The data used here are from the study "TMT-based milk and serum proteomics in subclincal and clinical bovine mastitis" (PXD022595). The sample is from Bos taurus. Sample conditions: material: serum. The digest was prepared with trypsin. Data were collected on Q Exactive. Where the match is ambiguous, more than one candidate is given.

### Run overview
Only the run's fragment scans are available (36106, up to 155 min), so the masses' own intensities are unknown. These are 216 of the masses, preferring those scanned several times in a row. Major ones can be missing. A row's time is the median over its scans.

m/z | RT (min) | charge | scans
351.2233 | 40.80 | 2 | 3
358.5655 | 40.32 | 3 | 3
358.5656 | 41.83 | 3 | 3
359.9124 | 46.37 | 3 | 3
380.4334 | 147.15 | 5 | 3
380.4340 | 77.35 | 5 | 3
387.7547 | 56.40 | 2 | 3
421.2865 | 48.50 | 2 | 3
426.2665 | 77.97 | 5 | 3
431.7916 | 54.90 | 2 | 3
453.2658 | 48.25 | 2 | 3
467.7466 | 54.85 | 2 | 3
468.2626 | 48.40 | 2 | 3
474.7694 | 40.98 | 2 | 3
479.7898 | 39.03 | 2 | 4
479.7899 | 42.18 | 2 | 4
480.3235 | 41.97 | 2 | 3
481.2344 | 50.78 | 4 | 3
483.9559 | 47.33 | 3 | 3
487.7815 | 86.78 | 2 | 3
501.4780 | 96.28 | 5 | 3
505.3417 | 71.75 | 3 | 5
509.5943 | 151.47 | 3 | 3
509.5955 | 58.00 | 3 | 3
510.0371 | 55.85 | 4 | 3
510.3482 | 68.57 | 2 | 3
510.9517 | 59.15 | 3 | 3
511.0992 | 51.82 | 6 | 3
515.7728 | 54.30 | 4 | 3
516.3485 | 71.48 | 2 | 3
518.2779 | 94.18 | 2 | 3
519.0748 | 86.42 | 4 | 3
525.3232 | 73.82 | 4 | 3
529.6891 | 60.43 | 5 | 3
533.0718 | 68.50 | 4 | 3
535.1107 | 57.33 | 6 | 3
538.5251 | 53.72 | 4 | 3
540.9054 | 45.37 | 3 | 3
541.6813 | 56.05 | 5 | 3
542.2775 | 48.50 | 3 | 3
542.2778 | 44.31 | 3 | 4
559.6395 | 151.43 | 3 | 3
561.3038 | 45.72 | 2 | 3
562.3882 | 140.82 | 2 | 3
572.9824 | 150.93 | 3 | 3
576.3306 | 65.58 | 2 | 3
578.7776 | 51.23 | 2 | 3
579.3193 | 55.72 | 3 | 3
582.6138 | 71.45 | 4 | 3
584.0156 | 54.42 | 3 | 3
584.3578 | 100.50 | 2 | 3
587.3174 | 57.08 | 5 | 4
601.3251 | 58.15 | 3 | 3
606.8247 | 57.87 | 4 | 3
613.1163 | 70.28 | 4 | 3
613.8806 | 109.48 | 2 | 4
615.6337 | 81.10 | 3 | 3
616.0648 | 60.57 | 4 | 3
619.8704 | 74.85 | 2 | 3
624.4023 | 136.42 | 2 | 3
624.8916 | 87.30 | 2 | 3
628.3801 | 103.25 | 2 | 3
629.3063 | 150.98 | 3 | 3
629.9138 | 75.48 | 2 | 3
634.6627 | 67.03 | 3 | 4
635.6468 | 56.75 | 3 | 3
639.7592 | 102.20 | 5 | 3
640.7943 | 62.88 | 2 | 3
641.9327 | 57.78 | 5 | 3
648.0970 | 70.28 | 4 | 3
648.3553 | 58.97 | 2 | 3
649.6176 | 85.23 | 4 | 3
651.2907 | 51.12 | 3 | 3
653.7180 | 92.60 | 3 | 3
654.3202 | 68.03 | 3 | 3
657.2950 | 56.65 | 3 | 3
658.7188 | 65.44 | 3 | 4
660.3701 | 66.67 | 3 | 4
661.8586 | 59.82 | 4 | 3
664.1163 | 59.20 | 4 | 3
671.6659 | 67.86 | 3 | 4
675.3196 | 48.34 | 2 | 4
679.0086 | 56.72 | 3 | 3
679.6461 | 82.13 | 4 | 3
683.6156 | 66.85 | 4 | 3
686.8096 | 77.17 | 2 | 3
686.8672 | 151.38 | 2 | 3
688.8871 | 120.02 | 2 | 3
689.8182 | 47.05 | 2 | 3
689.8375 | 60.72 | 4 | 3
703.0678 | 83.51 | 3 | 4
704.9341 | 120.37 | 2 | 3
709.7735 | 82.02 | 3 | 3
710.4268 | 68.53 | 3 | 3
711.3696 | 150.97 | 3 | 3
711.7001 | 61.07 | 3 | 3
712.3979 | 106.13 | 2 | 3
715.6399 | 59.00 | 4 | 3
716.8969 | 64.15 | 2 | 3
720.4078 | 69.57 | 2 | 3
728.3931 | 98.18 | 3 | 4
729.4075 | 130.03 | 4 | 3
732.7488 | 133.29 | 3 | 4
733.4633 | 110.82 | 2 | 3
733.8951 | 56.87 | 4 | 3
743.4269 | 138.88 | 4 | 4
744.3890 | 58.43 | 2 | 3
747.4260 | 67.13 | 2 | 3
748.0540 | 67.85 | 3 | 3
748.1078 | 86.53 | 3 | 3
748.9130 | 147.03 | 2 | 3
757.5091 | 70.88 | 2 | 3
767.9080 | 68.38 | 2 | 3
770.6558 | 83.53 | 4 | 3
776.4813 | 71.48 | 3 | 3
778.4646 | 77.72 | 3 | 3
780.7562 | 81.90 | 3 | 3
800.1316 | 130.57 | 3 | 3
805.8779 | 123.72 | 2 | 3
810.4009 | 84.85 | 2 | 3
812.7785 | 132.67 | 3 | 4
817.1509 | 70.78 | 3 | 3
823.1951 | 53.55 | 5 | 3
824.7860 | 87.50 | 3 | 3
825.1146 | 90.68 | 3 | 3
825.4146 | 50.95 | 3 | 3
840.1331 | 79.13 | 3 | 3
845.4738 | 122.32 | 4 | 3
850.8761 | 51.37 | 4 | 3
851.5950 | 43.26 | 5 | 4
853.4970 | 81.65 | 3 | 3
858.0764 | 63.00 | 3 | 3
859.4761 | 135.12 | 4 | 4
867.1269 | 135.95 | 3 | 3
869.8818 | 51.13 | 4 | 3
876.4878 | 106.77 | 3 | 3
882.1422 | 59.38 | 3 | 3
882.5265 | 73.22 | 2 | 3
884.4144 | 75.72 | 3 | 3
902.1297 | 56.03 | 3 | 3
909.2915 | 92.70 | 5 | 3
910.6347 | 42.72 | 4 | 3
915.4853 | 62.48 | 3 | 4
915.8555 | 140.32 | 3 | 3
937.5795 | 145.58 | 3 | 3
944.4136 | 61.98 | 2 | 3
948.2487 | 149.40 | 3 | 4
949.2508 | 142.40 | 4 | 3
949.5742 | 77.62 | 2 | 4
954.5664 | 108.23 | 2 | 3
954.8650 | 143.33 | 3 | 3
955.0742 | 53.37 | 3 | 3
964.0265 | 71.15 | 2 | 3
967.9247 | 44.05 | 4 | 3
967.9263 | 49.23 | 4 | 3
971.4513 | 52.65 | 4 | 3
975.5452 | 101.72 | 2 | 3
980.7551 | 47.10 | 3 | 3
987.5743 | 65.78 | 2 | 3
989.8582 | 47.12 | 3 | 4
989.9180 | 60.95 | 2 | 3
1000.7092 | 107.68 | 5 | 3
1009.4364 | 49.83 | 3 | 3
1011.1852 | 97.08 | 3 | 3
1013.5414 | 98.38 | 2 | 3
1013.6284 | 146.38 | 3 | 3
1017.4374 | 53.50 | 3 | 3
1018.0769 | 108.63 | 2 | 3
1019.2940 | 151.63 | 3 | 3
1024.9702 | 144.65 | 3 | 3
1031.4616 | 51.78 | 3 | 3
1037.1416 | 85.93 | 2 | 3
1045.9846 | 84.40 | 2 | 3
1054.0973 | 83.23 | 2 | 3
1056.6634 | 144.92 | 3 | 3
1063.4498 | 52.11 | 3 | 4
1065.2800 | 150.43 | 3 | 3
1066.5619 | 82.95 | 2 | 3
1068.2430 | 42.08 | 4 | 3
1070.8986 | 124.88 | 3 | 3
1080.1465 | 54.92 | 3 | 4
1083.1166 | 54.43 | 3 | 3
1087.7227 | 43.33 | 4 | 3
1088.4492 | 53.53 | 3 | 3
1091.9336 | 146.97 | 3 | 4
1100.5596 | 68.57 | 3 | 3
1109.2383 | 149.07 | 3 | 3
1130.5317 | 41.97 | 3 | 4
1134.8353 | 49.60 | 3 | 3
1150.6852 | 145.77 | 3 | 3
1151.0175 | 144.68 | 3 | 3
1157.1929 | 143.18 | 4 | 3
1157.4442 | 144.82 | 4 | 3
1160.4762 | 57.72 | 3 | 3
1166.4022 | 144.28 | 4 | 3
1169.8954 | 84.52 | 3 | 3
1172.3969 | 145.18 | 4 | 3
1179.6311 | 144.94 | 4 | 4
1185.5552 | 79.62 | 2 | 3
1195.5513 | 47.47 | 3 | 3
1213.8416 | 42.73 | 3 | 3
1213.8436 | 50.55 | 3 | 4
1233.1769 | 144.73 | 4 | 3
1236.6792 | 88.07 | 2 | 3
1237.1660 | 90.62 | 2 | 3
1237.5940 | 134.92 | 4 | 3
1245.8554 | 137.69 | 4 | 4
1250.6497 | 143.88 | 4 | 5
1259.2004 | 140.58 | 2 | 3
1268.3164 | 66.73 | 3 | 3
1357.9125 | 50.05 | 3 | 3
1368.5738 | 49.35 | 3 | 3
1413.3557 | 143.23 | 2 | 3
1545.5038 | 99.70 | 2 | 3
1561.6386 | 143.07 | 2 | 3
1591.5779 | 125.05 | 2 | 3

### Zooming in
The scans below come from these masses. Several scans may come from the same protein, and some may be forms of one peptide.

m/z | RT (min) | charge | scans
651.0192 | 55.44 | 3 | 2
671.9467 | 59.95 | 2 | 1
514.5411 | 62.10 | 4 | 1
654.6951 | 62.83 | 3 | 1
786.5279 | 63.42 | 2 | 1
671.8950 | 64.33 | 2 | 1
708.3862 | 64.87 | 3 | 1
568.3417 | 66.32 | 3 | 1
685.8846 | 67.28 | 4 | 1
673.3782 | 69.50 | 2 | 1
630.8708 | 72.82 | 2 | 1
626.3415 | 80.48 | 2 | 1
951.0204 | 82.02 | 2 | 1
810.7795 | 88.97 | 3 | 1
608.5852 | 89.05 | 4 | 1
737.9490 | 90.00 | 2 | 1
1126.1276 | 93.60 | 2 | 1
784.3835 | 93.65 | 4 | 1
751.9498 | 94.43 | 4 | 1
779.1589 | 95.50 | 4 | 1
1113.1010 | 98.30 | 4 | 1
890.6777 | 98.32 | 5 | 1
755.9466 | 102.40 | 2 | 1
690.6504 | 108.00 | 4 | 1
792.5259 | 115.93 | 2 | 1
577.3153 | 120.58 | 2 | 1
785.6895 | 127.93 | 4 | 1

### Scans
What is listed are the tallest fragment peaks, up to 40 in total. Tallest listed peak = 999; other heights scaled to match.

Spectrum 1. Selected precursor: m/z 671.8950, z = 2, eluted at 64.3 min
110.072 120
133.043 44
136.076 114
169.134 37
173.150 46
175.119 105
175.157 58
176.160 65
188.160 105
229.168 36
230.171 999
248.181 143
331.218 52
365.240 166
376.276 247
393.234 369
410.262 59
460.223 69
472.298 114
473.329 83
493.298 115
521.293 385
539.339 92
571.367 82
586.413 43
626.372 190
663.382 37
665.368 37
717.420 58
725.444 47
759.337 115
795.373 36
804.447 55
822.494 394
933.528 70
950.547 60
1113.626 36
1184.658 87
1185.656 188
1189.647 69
Peak identities: y1 +K[TMT6plex] 376.276; y2 +Y 539.339; y3 +S 626.372; y4 +V 725.444; y5 +P 822.494; y6 +Q 950.547; b1 +[TMT6plex]-Y 393.234; b2 +Q 521.293; b4 +PV 717.420; b5 +S 804.447; y6-NH3 933.528; a1 365.240; a2 493.298; precursor-NH3++ 663.382; imm Y 136.076; intact tag 230.171
Proposed sequence: [TMT6plex]-YQPVSYK[TMT6plex]
Confidence: 99%
Other possibilities: none in contention

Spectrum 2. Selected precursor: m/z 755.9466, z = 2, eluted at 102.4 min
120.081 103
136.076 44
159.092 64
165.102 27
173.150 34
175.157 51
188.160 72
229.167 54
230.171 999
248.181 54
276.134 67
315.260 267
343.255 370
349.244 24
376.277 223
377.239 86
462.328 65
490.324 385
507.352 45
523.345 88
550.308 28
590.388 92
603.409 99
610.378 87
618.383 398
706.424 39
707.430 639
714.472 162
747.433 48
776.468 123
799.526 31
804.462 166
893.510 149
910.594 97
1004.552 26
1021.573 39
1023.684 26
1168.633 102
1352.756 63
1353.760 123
Peak identities: y1 +K[TMT6plex] 376.277; y2 +F 523.345; y3 +S 610.378; y4 +P 707.430; y5 +W 893.510; y6 +Q 1021.573; y7 +F 1168.633; b1 +[TMT6plex]-I 343.255; b2 +F 490.324; b3 +Q 618.383; b4 +W 804.462; y6-NH3 1004.552; a1 315.260; a2 462.328; a3 590.388; a4 776.468; precursor-NH3++ 747.433; internal FQ 276.134; imm F 120.081; imm W 159.092; intact tag 230.171
Proposed sequence: [TMT6plex]-IFQWPSFK[TMT6plex]
Confidence: 99%
Other possibilities: none in contention

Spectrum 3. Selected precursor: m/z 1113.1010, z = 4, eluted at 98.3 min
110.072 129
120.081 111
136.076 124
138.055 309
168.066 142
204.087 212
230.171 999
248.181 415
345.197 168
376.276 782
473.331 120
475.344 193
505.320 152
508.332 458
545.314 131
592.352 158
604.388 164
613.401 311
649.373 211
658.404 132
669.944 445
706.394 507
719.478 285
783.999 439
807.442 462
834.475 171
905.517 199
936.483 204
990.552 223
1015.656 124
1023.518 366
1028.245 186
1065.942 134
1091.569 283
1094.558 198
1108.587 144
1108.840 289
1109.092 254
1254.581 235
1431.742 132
Peak identities: y1 +K[TMT6plex] 376.276; y2 +E 505.320; y3 +S 592.352; y4 +G 649.373; y5 +G 706.394; y6 +T 807.442; y7 +E 936.483; y8 +S 1023.518; y9 +A 1094.558; y10 +C[Carbamidomethyl] 1254.581; b1 +[TMT6plex]-D 345.197; b3 +TV 545.314; b4 +I 658.404; b5 +K[TMT6plex] 1015.656; b5++ 508.332; b7++ +PL 613.401; b8++ +L 669.944; b9++ +V 719.478; b10++ +E 783.999; b22+++ 990.552; b23+++ +L 1028.245; b24+++ +L 1065.942; precursor-H2O++++ 1108.587; precursor-NH3++++ 1108.840; imm F 120.081; intact tag 230.171; precursor-NH3++++ M+1 1109.092
Proposed sequence: [TMT6plex]-DTVIK[TMT6plex]PLLVEPEGIEREETFNTLLC[Carbamidomethyl]ASETGGSEK[TMT6plex]
Confidence: 99%
Other possibilities: none in contention

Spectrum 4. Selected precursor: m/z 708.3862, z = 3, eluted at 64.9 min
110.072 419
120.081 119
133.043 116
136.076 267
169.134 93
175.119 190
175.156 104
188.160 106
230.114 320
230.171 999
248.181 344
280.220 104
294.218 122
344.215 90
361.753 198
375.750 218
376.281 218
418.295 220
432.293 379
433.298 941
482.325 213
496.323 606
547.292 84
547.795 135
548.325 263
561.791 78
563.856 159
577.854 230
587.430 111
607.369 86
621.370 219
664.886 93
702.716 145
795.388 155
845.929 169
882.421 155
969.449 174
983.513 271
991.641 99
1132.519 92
Peak identities: y1 +K[TMT6plex] 376.281; y2 +G 433.298; y3 +N[Deamidated] 548.325; y5 +SC[Carbamidomethyl] 795.388; y6 +S 882.421; y7 +S 969.449; y8 +Y 1132.519; b1 +[TMT6plex]-K[TMT6plex] 587.430; b1++ 294.218; b2++ +Y 375.750; b3++ +L 432.293; b4 +Q 991.641; b4++ 496.323; b5++ +Y 577.854; b6++ +S 621.370; b7++ +S 664.886; b10++ +SC[Carbamidomethyl]N[Deamidated] 845.929; precursor-NH3+++ 702.716; imm C(cam) 133.043; imm Y 136.076; intact tag 230.171
Proposed sequence: [TMT6plex]-K[TMT6plex]YLQYSSSC[Carbamidomethyl]N[Deamidated]GK[TMT6plex]
Confidence: 99%
Other possibilities: none in contention

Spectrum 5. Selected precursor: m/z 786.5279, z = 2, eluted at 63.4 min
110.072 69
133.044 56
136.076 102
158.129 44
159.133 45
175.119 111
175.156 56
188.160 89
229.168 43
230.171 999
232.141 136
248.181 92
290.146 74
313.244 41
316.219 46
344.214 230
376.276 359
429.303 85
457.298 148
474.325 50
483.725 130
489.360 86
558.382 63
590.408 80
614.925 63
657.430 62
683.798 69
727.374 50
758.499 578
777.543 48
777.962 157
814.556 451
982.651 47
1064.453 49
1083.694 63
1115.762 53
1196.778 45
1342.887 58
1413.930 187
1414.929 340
Peak identities: y1 +K[TMT6plex] 376.276; y2 +I 489.360; y3 +T 590.408; y5 +PA 758.499; y6 +K[TMT6plex] 1115.762; y6++ 558.382; y7++ +L 614.925; b1 +[TMT6plex]-N 344.214; b2 +L 457.298; b3 +K[TMT6plex] 814.556; b5 +PA 982.651; b6 +T 1083.694; b7 +I 1196.778; a1 316.219; a2 429.303; intact tag 230.171
Proposed sequence: [TMT6plex]-NLK[TMT6plex]PATIK[TMT6plex]
Confidence: 99%
Other possibilities: none in contention

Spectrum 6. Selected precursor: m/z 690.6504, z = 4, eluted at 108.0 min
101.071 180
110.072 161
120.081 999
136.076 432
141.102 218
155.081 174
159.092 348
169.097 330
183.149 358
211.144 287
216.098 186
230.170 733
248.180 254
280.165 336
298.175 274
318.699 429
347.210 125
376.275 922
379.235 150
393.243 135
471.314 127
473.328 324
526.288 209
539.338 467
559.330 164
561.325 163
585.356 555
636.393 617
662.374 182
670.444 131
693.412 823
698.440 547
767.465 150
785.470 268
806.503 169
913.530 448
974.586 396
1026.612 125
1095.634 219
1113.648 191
Peak identities: y1 +K[TMT6plex] 376.275; y2 +Y 539.338; y3 +P 636.393; y3++ 318.699; y4 +G 693.412; y4++ 347.210; y5 +L 806.503; y7 +PA 974.586; b2 +[TMT6plex]-LQ 471.314; b4 +GG 585.356; b5 +L 698.440; b6 +S 785.470; b7 +Q 913.530; b8 +L 1026.612; b9 +S 1113.648; b6-H2O 767.465; b9-H2O 1095.634; a5 670.444; internal PA-CO 141.102; internal GP 155.081; internal PA 169.097; internal PL-CO 183.149; internal PL 211.144; internal SQ 216.098; internal PLS-H2O 280.165; internal PLS 298.175; internal PLSVE 526.288; imm Q 101.071; imm F 120.081; imm Y 136.076; intact tag 230.170
Proposed sequence: [TMT6plex]-LQGGLSQLSFPLSVEPALGPYK[TMT6plex]
Confidence: 99%
Other possibilities: none in contention

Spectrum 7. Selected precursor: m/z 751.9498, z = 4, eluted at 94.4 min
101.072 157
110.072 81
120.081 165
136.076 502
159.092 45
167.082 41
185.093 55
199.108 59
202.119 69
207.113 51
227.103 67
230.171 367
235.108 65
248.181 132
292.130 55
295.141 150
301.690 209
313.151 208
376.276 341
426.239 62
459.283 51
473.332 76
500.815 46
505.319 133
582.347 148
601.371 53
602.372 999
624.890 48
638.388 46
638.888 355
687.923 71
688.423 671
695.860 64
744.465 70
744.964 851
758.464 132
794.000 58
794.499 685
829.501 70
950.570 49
Peak identities: y1 +K[TMT6plex] 376.276; y2 +E 505.319; y3 +P 602.372; y3++ 301.690; y5 +GV 758.464; y6 +A 829.501; b5++ 500.815; b6++ +Y 582.347; b7++ +L 638.888; b8++ +V 688.423; b9++ +L 744.964; b10++ +V 794.499; b13++ +PSQ 950.570; internal PS-H2O 167.082; internal PS 185.093; internal PE-CO 199.108; internal YA-CO 207.113; internal PE 227.103; internal YA 235.108; internal QY 292.130; internal PSQ-H2O 295.141; internal PSQ 313.151; internal PSQL 426.239; imm Q 101.072; imm Y 136.076; intact tag 230.171
Proposed sequence: [TMT6plex]-TSK[TMT6plex]PQYLVLVPSQLYAGVPEK[TMT6plex]
Confidence: 99%
Other possibilities: none in contention

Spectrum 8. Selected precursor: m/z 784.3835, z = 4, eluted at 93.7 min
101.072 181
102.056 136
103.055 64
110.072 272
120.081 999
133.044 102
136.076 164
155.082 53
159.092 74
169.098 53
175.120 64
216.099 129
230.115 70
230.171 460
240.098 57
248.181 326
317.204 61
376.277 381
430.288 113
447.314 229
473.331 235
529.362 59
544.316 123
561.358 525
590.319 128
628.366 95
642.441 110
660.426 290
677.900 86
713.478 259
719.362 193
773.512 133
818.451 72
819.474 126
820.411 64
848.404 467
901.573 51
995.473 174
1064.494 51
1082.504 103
Peak identities: y1 +K[TMT6plex] 376.277; y2 +A 447.314; y3 +N 561.358; y4 +V 660.426; y5 +L 773.512; y6 +Q 901.573; b1 +[TMT6plex]-S 317.204; b2 +I 430.288; b3 +C[Carbamidomethyl] 590.319; b4 +E 719.362; b5 +E 848.404; b6 +F 995.473; b7 +S 1082.504; b7-H2O 1064.494; a5 820.411; internal SQ 216.099; internal TQ 230.115; imm Q 101.072; imm E 102.056; imm F 120.081; imm C(cam) 133.044; intact tag 230.171
Proposed sequence: [TMT6plex]-SIC[Carbamidomethyl]EEFSQQADDEGC[Carbamidomethyl]FTQLVNAK[TMT6plex]
Confidence: 90%
Other possibilities: none in contention

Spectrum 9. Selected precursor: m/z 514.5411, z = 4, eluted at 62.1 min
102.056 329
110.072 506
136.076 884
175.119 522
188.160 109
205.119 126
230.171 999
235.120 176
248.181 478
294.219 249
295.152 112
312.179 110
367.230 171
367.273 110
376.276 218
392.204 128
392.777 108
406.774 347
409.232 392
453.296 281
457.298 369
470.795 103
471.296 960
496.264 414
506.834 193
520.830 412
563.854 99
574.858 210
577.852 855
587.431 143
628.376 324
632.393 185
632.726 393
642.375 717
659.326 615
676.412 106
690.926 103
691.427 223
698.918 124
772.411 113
Peak identities: y1 +R 175.119; y2 +H 312.179; y3 +P 409.232; y3++ 205.119; y4 +S 496.264; y5 +Y 659.326; y6 +L 772.411; b1 +[TMT6plex]-K[TMT6plex] 587.431; b1++ 294.219; b3++ +PQ 406.774; b4++ +E 471.296; b5++ +V 520.830; b6++ +N 577.852; b7++ +E 642.375; b8++ +L 698.918; y2-NH3 295.152; y3-NH3 392.204; internal PH 235.120; imm E 102.056; imm H 110.072; imm Y 136.076; intact tag 230.171
Proposed sequence: [TMT6plex]-K[TMT6plex]PQEVNELYSPHR
Confidence: 99%
Other possibilities: none in contention

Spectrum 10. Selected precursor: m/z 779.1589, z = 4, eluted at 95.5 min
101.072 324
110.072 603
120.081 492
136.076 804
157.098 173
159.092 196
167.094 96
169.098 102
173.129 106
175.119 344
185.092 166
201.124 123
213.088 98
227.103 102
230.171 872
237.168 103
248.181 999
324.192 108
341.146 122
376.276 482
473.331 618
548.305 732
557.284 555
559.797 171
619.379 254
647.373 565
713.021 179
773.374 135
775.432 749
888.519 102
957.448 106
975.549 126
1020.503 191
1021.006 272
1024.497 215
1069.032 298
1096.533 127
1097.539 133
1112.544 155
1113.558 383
Peak identities: y1 +R 175.119; y5 773.374; y8 +PSR 1113.558; y8++ 557.284; y17++ 1020.503; y18++ +P 1069.032; y18+++ 713.021; y19++ +S 1112.544; b4 548.305; b5 +V 647.373; b6 +Q 775.432; b7 +I 888.519; b8 +S 975.549; y8-NH3 1096.533; a5 619.379; internal GV 157.098; internal IS-CO 173.129; internal SP 185.092; internal IS 201.124; internal DP 213.088; imm Q 101.072; imm F 120.081; imm W 159.092; intact tag 230.171; y17++ M+1 1021.006; y8-NH3 M+1 1097.539
Proposed sequence: [TMT6plex]-GFGGVQISPPSENAVITDPSRPWWER as its M+2 isotope
Confidence: 90%
Other possibilities: none in contention

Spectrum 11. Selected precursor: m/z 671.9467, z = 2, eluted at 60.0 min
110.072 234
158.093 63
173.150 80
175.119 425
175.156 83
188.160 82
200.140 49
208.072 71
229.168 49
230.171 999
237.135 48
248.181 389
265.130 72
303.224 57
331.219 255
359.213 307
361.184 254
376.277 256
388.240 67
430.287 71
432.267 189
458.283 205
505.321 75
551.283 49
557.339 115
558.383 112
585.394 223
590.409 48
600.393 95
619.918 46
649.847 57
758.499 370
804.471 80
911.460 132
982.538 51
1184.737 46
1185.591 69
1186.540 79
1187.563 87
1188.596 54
Relative to scan 5, the neutral mass is about 229.16 Da lighter. Recurring here: that scan's y1, y3, y5 and y6++. Shifted by that mass: scan 5's b3 to 585.394.
Peak identities: y1 +K[TMT6plex] 376.277; y3 +TI 590.409; y5 +PA 758.499; y6++ +K[TMT6plex] 558.383; b3 +NLK[TMT6plex] 585.394; a2 200.140; intact tag 230.171
Proposed sequence: NLK[TMT6plex]PATIK[TMT6plex]
Confidence: 98%
Other possibilities: none in contention

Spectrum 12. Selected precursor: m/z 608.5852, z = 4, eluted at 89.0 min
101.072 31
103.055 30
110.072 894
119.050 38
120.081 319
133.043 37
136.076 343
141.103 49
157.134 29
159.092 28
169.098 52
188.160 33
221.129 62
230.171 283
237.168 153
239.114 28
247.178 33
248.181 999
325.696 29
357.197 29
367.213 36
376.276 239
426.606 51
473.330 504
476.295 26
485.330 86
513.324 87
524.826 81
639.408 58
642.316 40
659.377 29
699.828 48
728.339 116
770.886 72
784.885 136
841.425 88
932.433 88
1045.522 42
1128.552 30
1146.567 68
Peak identities: y1 +K[TMT6plex] 376.276; y2 +P 473.330; y2++ 237.168; b6 932.433; b7 +I 1045.522; b8 +T 1146.567; b9++ +H 642.316; b10++ +N[Deamidated] 699.828; b11++ +G 728.339; b12++ +I 784.885; b13++ +I 841.425; b8-H2O 1128.552; internal TH 239.114; imm H 110.072; imm C(cam) 133.043; imm Y 136.076; intact tag 230.171
Proposed sequence: [TMT6plex]-C[Carbamidomethyl]INAEDITHN[Deamidated]GIIYIPK[TMT6plex] as its M+1 isotope
Confidence: 75%
Other possibilities: none in contention

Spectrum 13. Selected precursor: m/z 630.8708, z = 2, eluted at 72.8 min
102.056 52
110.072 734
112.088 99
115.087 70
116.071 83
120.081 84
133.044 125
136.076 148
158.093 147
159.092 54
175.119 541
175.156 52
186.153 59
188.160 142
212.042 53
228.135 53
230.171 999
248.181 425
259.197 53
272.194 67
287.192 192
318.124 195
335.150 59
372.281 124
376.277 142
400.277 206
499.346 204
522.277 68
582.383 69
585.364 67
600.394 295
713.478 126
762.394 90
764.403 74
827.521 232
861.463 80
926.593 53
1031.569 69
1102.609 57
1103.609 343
Peak identities: y1 +R 175.119; y2 +C[Carbamidomethyl] 335.150; y6 762.394; y7 +V 861.463; b1 +[TMT6plex]-G 287.192; b2 +L 400.277; b3 +V 499.346; b4 +T 600.394; b5 +I 713.478; b6 +N 827.521; b7 +V 926.593; y1-NH3 158.093; y2-NH3 318.124; b4-H2O 582.383; a1 259.197; a2 372.281; imm R-NH3 112.088; imm C(cam) 133.044; intact tag 230.171
Proposed sequence: [TMT6plex]-GLVTINVC[Carbamidomethyl]R
Confidence: 99%
Other possibilities: none in contention

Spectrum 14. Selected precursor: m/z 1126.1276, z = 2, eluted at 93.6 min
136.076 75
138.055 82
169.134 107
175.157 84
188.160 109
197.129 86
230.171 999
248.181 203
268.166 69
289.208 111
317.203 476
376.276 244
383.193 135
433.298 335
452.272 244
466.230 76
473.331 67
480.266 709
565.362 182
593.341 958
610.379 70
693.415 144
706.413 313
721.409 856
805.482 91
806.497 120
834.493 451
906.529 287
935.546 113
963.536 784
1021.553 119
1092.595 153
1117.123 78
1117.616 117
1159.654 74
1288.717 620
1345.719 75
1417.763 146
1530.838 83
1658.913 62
Peak identities: y1 +K[TMT6plex] 376.276; y2 +G 433.298; y4 +IC[Carbamidomethyl] 706.413; y5 +V 805.482; y6 +T 906.529; y7 +D 1021.553; y8 +A 1092.595; y10 +PV 1288.717; y11 +E 1417.763; y12 +L 1530.838; b1 +[TMT6plex]-S 317.203; b2 +Y 480.266; b4 +IQ 721.409; b5 +L 834.493; b6 +E 963.536; b8 +PV 1159.654; b10 +AD 1345.719; b13 +TVI 1658.913; a1 289.208; a2 452.272; a4 693.415; a5 806.497; a6 935.546; precursor-H2O++ 1117.123; precursor-NH3++ 1117.616; internal PV-CO 169.134; internal PV 197.129; internal PVA 268.166; internal PVAD 383.193; imm Y 136.076; intact tag 230.171
Proposed sequence: [TMT6plex]-SYIQLEPVADTVIC[Carbamidomethyl]GK[TMT6plex]
Confidence: 99%
Other possibilities: none in contention

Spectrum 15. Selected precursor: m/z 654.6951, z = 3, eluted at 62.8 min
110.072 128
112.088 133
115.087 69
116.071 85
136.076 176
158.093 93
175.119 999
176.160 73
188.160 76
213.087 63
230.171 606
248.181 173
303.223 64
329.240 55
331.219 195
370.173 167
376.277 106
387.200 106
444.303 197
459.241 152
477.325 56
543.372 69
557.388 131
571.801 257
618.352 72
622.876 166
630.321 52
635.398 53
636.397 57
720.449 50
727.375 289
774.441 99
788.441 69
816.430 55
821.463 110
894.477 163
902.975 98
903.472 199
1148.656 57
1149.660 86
Peak identities: y1 +R 175.119; y3 +PD 387.200; y6 +SGV 630.321; y7 +P 727.375; y15++ 816.430; b1 +[TMT6plex]-T 331.219; b2 +I 444.303; b3 +I 557.388; b4 +Y 720.449; b9++ 618.352; b13++ 788.441; b15++ +PD 894.477; y1-NH3 158.093; y3-NH3 370.173; a1 303.223; internal PD 213.087; imm R-NH3 112.088; imm Y 136.076; intact tag 230.171
Proposed sequence: [TMT6plex]-TIIYGSTNRPSGVPDR
Confidence: 75%
Other possibilities: none in contention

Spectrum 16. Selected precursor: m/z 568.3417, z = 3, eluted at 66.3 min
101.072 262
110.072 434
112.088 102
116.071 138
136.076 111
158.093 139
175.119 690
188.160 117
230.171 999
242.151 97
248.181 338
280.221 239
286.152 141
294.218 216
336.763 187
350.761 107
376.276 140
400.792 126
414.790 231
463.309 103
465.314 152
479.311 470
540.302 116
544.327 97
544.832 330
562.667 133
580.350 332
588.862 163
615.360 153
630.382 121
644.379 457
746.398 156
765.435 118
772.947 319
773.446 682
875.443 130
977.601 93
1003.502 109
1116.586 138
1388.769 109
Peak identities: y1 +R 175.119; y5 615.360; y6 +M 746.398; y7 +E 875.443; y8 +Q 1003.502; y9 +L 1116.586; b1++ +[TMT6plex]-K[TMT6plex] 294.218; b2++ +L 350.761; b3++ +Q 414.790; b4++ +E 479.311; b5++ +M 544.832; b6++ +A 580.350; b7++ +Q 644.379; y1-NH3 158.093; y2-NH3 286.152; precursor-NH3+++ 562.667; internal LQ 242.151; imm Q 101.072; imm R-NH3 112.088; intact tag 230.171
Proposed sequence: [TMT6plex]-K[TMT6plex]LQEMAQIQR
Confidence: 99%
Other possibilities: none in contention

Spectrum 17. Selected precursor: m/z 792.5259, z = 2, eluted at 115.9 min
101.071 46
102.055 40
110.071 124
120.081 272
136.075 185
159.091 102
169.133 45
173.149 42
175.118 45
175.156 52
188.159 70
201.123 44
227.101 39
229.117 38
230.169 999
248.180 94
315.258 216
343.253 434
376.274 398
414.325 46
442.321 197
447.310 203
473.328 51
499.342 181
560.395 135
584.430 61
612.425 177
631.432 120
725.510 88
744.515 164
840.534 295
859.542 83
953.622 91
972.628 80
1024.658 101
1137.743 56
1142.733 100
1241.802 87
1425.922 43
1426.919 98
Peak identities: y1 +K[TMT6plex] 376.274; y2 +A 447.310; y3 +L 560.395; y4 +A 631.432; y5 +L 744.515; y6 +D 859.542; y7 +L 972.628; y9 +GL 1142.733; y10 +V 1241.802; b1 +[TMT6plex]-L 343.253; b2 +V 442.321; b3 +G 499.342; b4 +L 612.425; b5 +L 725.510; b6 +D 840.534; b7 +L 953.622; b8 +A 1024.658; b9 +L 1137.743; a1 315.258; a2 414.325; a4 584.430; internal LD-CO 201.123; internal LD 229.117; intact tag 230.169
Proposed sequence: [TMT6plex]-LVGLLDLALAK[TMT6plex]
Confidence: 99%
Other possibilities: none in contention

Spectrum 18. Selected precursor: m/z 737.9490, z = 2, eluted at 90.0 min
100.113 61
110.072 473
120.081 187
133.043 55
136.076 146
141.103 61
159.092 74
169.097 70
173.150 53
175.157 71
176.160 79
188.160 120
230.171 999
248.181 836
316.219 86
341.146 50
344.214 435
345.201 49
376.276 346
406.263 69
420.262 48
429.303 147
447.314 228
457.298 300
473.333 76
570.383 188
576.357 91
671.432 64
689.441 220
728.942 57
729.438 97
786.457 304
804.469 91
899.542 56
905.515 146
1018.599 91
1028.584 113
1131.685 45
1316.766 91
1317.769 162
Peak identities: y1 +K[TMT6plex] 376.276; y2 +A 447.314; y3 +E 576.357; y4 +L 689.441; y5 +D 804.469; y6 +T 905.515; y7 +L 1018.599; y8 +L 1131.685; b1 +[TMT6plex]-N 344.214; b2 +L 457.298; b3 +L 570.383; b4 +T 671.432; b5 +D 786.457; b6 +L 899.542; b7 +E 1028.584; a1 316.219; a2 429.303; precursor-H2O++ 728.942; precursor-NH3++ 729.438; intact tag 230.171
Proposed sequence: [TMT6plex]-NLLTDLEAK[TMT6plex]
Confidence: 99%
Other possibilities: none in contention

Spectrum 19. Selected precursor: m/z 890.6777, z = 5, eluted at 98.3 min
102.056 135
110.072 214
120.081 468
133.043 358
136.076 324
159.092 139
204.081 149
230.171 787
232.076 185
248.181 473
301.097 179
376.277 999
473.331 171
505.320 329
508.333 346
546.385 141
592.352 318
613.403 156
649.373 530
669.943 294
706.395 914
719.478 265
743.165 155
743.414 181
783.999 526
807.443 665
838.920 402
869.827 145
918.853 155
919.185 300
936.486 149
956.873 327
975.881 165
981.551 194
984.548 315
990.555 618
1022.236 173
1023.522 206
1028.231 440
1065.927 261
Same neutral mass as scan 3, in a different charge state and at about the same time. The peaks in common include that scan's y1, y2, y3, y4, y5, y6, y7 and y8.
Peak identities: y1 +K[TMT6plex] 376.277; y2 +E 505.320; y3 +S 592.352; y4 +G 649.373; y5 +G 706.395; y6 +T 807.443; y7 +E 936.486; y8 +S 1023.522; b5++ 508.333; b7++ +PL 613.403; b8++ +L 669.943; b9++ +V 719.478; b10++ +E 783.999; b19+++ 869.827; b20+++ +F 918.853; b21+++ +N 956.873; b22+++ +T 990.555; internal C[Carbamidomethyl]A-CO 204.081; internal C[Carbamidomethyl]A 232.076; imm E 102.056; imm F 120.081; imm C(cam) 133.043; intact tag 230.171; b20+++ M+1 919.185
Proposed sequence: [TMT6plex]-DTVIK[TMT6plex]PLLVEPEGIEREETFNTLLC[Carbamidomethyl]ASETGGSEK[TMT6plex]
Confidence: 99%
Other possibilities: none in contention

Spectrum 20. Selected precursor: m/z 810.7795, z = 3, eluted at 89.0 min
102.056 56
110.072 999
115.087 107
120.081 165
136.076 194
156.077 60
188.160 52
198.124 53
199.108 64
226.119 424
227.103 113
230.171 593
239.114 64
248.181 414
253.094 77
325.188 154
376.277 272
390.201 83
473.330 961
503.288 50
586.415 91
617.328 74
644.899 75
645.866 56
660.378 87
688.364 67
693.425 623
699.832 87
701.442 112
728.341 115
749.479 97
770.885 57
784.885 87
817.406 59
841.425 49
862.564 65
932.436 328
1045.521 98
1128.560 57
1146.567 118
Peak identities: y1 +K[TMT6plex] 376.277; y2 +P 473.330; y3 +I 586.415; y4 +Y 749.479; y5 +I 862.564; b1 +[TMT6plex]-C[Carbamidomethyl] 390.201; b2 +I 503.288; b3 +N 617.328; b4 +A 688.364; b5 +E 817.406; b6 +D 932.436; b7 +I 1045.521; b8 +T 1146.567; b10++ +HN[Deamidated] 699.832; b11++ +G 728.341; b12++ +I 784.885; b13++ +I 841.425; b8-H2O 1128.560; internal TH 239.114; internal HN[Deamidated] 253.094; imm E 102.056; imm H 110.072; imm Y 136.076; intact tag 230.171
Proposed sequence: [TMT6plex]-C[Carbamidomethyl]INAEDITHN[Deamidated]GIIYIPK[TMT6plex]
Confidence: 95%
Other possibilities: none in contention

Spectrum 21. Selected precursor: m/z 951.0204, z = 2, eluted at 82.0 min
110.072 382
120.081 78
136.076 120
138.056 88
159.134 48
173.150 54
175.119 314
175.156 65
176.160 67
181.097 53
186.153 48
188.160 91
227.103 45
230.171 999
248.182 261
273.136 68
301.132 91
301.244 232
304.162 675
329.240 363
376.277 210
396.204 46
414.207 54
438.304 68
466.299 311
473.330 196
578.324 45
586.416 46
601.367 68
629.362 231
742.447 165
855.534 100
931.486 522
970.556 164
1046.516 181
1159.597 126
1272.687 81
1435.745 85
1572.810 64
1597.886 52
Peak identities: y1 +R 175.119; y2 +E 304.162; y8 931.486; y9 +N[Deamidated] 1046.516; y10 +L 1159.597; y11 +I 1272.687; y12 +Y 1435.745; y13 +H 1572.810; b1 +[TMT6plex]-V 329.240; b2 +H 466.299; b3 +Y 629.362; b4 +I 742.447; b5 +L 855.534; b6 +N[Deamidated] 970.556; b8++ +GQ 578.324; b12 1597.886; a1 301.244; a2 438.304; a3 601.367; internal HY-CO 273.136; internal HY 301.132; imm H 110.072; imm Y 136.076; intact tag 230.171
Proposed sequence: [TMT6plex]-VHYILN[Deamidated]GQILTDER
Confidence: 99%
Other possibilities: none in contention

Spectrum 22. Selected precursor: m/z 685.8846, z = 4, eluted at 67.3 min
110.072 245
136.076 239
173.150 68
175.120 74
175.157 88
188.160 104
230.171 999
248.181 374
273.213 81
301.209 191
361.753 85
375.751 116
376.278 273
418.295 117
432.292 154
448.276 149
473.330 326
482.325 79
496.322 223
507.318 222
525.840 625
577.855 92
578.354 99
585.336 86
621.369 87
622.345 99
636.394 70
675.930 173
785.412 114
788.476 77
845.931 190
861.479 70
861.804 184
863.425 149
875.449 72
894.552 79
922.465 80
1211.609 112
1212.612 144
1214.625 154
Compared with scan 4, the neutral mass is about 617.37 Da heavier. Recurring here: that scan's b2++, b3++, b4++, b5++, b6++, b10++ and y1.
Peak identities: y1 +K[TMT6plex] 376.278; y2 +P 473.330; y3 +Y 636.394; y5++ +GK[TMT6plex] 525.840; y11++ 875.449; b2++ +[TMT6plex]-K[TMT6plex]Y 375.751; b3++ +L 432.292; b4++ +Q 496.322; b5++ +Y 577.855; b6++ +S 621.369; b10++ 845.931; y10-NH3++ 785.412; internal GK[TMT6plex]Y 578.354; imm Y 136.076; intact tag 230.171
Proposed sequence: [TMT6plex]-K[TMT6plex]YLQYSSSC[Carbamidomethyl]N[Deamidated]GK[TMT6plex]YPK[TMT6plex]
Confidence: 98%
Other possibilities: none in contention

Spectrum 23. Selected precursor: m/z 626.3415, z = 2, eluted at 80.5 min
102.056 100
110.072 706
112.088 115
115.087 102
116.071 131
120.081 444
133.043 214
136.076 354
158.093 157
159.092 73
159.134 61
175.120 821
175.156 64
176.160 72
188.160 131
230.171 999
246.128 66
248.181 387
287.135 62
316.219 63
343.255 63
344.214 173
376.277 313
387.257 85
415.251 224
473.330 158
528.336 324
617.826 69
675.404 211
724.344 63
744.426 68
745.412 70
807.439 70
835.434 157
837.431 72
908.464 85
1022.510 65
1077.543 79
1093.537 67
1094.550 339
Peak identities: y1 +R 175.120; y5 724.344; y6 +L 837.431; y7 +A 908.464; b1 +[TMT6plex]-N 344.214; b2 +A 415.251; b3 +L 528.336; b4 +F 675.404; b5 +C[Carbamidomethyl] 835.434; y1-NH3 158.093; y2-NH3 287.135; a1 316.219; a2 387.257; a5 807.439; precursor-NH3++ 617.826; imm E 102.056; imm R-NH3 112.088; imm F 120.081; imm C(cam) 133.043; intact tag 230.171
Proposed sequence: [TMT6plex]-NALFC[Carbamidomethyl]LER
Confidence: 99%
Other possibilities: none in contention

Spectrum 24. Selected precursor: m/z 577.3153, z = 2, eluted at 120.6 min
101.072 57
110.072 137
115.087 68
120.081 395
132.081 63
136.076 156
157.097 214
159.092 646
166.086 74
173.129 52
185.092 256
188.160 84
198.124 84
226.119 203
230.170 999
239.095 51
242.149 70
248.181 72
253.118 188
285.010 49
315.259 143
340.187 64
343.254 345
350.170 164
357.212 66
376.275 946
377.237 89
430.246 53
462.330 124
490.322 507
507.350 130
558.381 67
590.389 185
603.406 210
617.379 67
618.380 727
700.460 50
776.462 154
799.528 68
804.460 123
Compared with scan 2, this peptide measures about 357.26 Da lighter. The peaks in common include scan 2's b1, b2, b3 and b4. Moved by the same mass: that scan's y2 to 166.086 (y1 here), y3 to 253.118 (y2 here), y4 to 350.170 (y3 here).
Peak identities: y1 +F 166.086; y2 +S 253.118; y3 +P 350.170; b1 +[TMT6plex]-I 343.254; b2 +F 490.322; b3 +Q 618.380; b4 +W 804.460; a1 315.259; a2 462.330; a3 590.389; a4 776.462; internal PS-CO 157.097; internal PS 185.092; imm Q 101.072; imm F 120.081; imm W 159.092; intact tag 230.170
Proposed sequence: [TMT6plex]-IFQWPSF
Confidence: 98%
Other possibilities: none in contention

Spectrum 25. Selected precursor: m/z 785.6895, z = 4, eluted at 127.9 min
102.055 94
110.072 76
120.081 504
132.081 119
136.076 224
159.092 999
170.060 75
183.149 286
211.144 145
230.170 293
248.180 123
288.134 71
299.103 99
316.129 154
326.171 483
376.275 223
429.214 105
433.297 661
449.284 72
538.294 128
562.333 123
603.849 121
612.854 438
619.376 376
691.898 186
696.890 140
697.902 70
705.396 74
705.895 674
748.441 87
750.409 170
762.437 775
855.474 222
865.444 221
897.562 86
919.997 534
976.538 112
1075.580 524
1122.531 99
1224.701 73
Peak identities: y1 +K[TMT6plex] 376.275; y2 +G 433.297; y3 +W 619.376; y4 +M 750.409; y5 +D 865.444; y7 +PL 1075.580; y7++ 538.294; b3 +[TMT6plex]-K[TMT6plex]YF 897.562; b3++ 449.284; b5++ +PE 562.333; b6 +T 1224.701; b6++ 612.854; b7++ +W 705.895; b8++ +I 762.437; b9++ +W 855.474; b10++ +E 919.997; b11++ +L 976.538; b6-H2O++ 603.849; b7-H2O++ 696.890; internal IP-CO 183.149; internal IP 211.144; internal TW 288.134; internal WE 316.129; internal PLD 326.171; internal IWE 429.214; imm E 102.055; imm F 120.081; imm Y 136.076; imm W 159.092; intact tag 230.170
Proposed sequence: [TMT6plex]-K[TMT6plex]YFPETWIWELIPLDMWGK[TMT6plex]
Confidence: 99%
Other possibilities: none in contention

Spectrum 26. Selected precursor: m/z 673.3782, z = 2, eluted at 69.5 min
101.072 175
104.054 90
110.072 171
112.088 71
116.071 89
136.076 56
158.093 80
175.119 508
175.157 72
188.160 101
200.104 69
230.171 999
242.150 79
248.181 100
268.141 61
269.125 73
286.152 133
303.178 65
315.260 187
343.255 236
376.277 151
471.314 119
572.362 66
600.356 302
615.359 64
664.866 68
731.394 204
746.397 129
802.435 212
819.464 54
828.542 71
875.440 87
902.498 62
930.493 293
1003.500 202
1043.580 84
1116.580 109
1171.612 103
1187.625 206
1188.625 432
Relative to scan 16, this peptide measures about 357.26 Da lighter. Shared peaks include that scan's y1, y5, y6, y7 and y8.
Peak identities: y1 +R 175.119; y2 +Q 303.178; y5 +AQI 615.359; y6 +M 746.397; y7 +E 875.440; y8 +Q 1003.500; b1 +[TMT6plex]-L 343.255; b2 +Q 471.314; b3 +E 600.356; b4 +M 731.394; b5 +A 802.435; b6 +Q 930.493; b7 +I 1043.580; y1-NH3 158.093; y2-NH3 286.152; a1 315.260; a3 572.362; a6 902.498; precursor-NH3++ 664.866; internal AQ 200.104; internal QI 242.150; imm Q 101.072; imm M 104.054; imm R-NH3 112.088; intact tag 230.171
Proposed sequence: [TMT6plex]-LQEMAQIQR
Confidence: 99%
Other possibilities: none in contention

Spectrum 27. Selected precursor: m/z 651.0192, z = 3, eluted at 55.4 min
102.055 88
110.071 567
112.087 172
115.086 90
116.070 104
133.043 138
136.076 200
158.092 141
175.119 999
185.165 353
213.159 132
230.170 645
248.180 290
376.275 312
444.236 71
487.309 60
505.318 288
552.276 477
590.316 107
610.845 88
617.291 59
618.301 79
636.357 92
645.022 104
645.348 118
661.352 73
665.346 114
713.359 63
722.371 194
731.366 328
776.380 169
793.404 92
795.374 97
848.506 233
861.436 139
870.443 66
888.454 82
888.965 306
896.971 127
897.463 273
Peak identities: y1 +R 175.119; y7 731.366; y8++ +R 444.236; y10++ +SE 552.276; b2 +VI 213.159; b5 +YK[TMT6plex]D 848.506; b8++ +SER 610.845; b14++ 888.965; y1-NH3 158.092; y6-NH3 617.291; y7-H2O 713.359; y8-NH3 870.443; y13-NH3++ 861.436; a2 185.165; precursor-NH3+++ 645.348; internal YK[TMT6plex]D 636.357; imm E 102.055; imm R-NH3 112.087; imm Y 136.076; intact tag 230.170
Proposed sequence: VIYK[TMT6plex]DSERPSGISDR
Confidence: 80%
Other possibilities: none in contention

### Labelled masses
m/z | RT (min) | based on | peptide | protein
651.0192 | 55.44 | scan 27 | VIYK[TMT6plex]DSERPSGISDR (uncertain) | Ig-like domain-containing protein (A0AAA9SGJ8), if the peptide is right
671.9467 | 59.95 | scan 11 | NLK[TMT6plex]PATIK[TMT6plex] | Pregnancy zone protein (F1MJK3)
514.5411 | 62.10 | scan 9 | [TMT6plex]-K[TMT6plex]PQEVNELYSPHR | Pregnancy zone protein (F1MJK3)
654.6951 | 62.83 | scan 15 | [TMT6plex]-TIIYGSTNRPSGVPDR (uncertain) | -
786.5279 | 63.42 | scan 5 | [TMT6plex]-NLK[TMT6plex]PATIK[TMT6plex] | Pregnancy zone protein (F1MJK3)
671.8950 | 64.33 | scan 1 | [TMT6plex]-YQPVSYK[TMT6plex] | AMY2A
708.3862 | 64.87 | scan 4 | [TMT6plex]-K[TMT6plex]YLQYSSSC[Carbamidomethyl]N[Deamidated]GK[TMT6plex] | Pregnancy zone protein (F1MJK3)
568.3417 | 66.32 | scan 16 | [TMT6plex]-K[TMT6plex]LQEMAQIQR | Pregnancy zone protein (F1MJK3)
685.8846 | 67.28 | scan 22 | [TMT6plex]-K[TMT6plex]YLQYSSSC[Carbamidomethyl]N[Deamidated]GK[TMT6plex]YPK[TMT6plex] | Pregnancy zone protein (F1MJK3)
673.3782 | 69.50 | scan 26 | [TMT6plex]-LQEMAQIQR | Pregnancy zone protein (F1MJK3)
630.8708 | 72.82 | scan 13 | [TMT6plex]-GLVTINVC[Carbamidomethyl]R | Pregnancy zone protein (F1MJK3)
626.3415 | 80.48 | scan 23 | [TMT6plex]-NALFC[Carbamidomethyl]LER | Pregnancy zone protein (F1MJK3)
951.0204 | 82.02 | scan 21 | [TMT6plex]-VHYILN[Deamidated]GQILTDER | Pregnancy zone protein (F1MJK3)
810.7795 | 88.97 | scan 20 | [TMT6plex]-C[Carbamidomethyl]INAEDITHN[Deamidated]GIIYIPK[TMT6plex] | Pregnancy zone protein (F1MJK3)
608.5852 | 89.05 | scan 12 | [TMT6plex]-C[Carbamidomethyl]INAEDITHN[Deamidated]GIIYIPK[TMT6plex] as its M+1 isotope (uncertain) | Pregnancy zone protein (F1MJK3), if the peptide is right
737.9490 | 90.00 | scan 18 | [TMT6plex]-NLLTDLEAK[TMT6plex] | Pregnancy zone protein (F1MJK3)
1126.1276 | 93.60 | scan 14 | [TMT6plex]-SYIQLEPVADTVIC[Carbamidomethyl]GK[TMT6plex] | Pregnancy zone protein (F1MJK3)
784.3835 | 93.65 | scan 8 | [TMT6plex]-SIC[Carbamidomethyl]EEFSQQADDEGC[Carbamidomethyl]FTQLVNAK[TMT6plex] | Pregnancy zone protein (F1MJK3)
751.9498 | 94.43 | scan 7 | [TMT6plex]-TSK[TMT6plex]PQYLVLVPSQLYAGVPEK[TMT6plex] | Pregnancy zone protein (F1MJK3)
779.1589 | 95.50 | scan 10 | [TMT6plex]-GFGGVQISPPSENAVITDPSRPWWER as its M+2 isotope | AMY2A
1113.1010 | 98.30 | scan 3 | [TMT6plex]-DTVIK[TMT6plex]PLLVEPEGIEREETFNTLLC[Carbamidomethyl]ASETGGSEK[TMT6plex] | Pregnancy zone protein (F1MJK3)
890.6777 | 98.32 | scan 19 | [TMT6plex]-DTVIK[TMT6plex]PLLVEPEGIEREETFNTLLC[Carbamidomethyl]ASETGGSEK[TMT6plex] | Pregnancy zone protein (F1MJK3)
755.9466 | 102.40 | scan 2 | [TMT6plex]-IFQWPSFK[TMT6plex] | Pregnancy zone protein (F1MJK3)
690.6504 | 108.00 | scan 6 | [TMT6plex]-LQGGLSQLSFPLSVEPALGPYK[TMT6plex] | Pregnancy zone protein (F1MJK3)
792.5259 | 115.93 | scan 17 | [TMT6plex]-LVGLLDLALAK[TMT6plex] | AMY2A
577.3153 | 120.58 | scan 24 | [TMT6plex]-IFQWPSF | Pregnancy zone protein (F1MJK3)
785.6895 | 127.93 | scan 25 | [TMT6plex]-K[TMT6plex]YFPETWIWELIPLDMWGK[TMT6plex] | Pregnancy zone protein (F1MJK3)

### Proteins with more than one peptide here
- Scans 1, 10 and 17: 3 peptides of Alpha-amylase (AMY2A, Q3MHH8). These scans cover residues 51-83 and 177-187 of its 511 residues.
- Scans 2, 3, 4, 5, 6, 7, 8, 9, 11, 13, 14, 16, 18, 19, 20, 21, 22, 23, 24, 25 and 26: 19 peptides of Pregnancy zone protein (LOC506828, F1MJK3). These scans cover residues 25-45, 71-79, 170-199, 257-303, 453-468, 474-487, 639-655, 748-766, 912-945, 1138-1145, 1202-1214, 1413-1422 and 1456-1463 of its 1491 residues. Scan 12 may belong here too.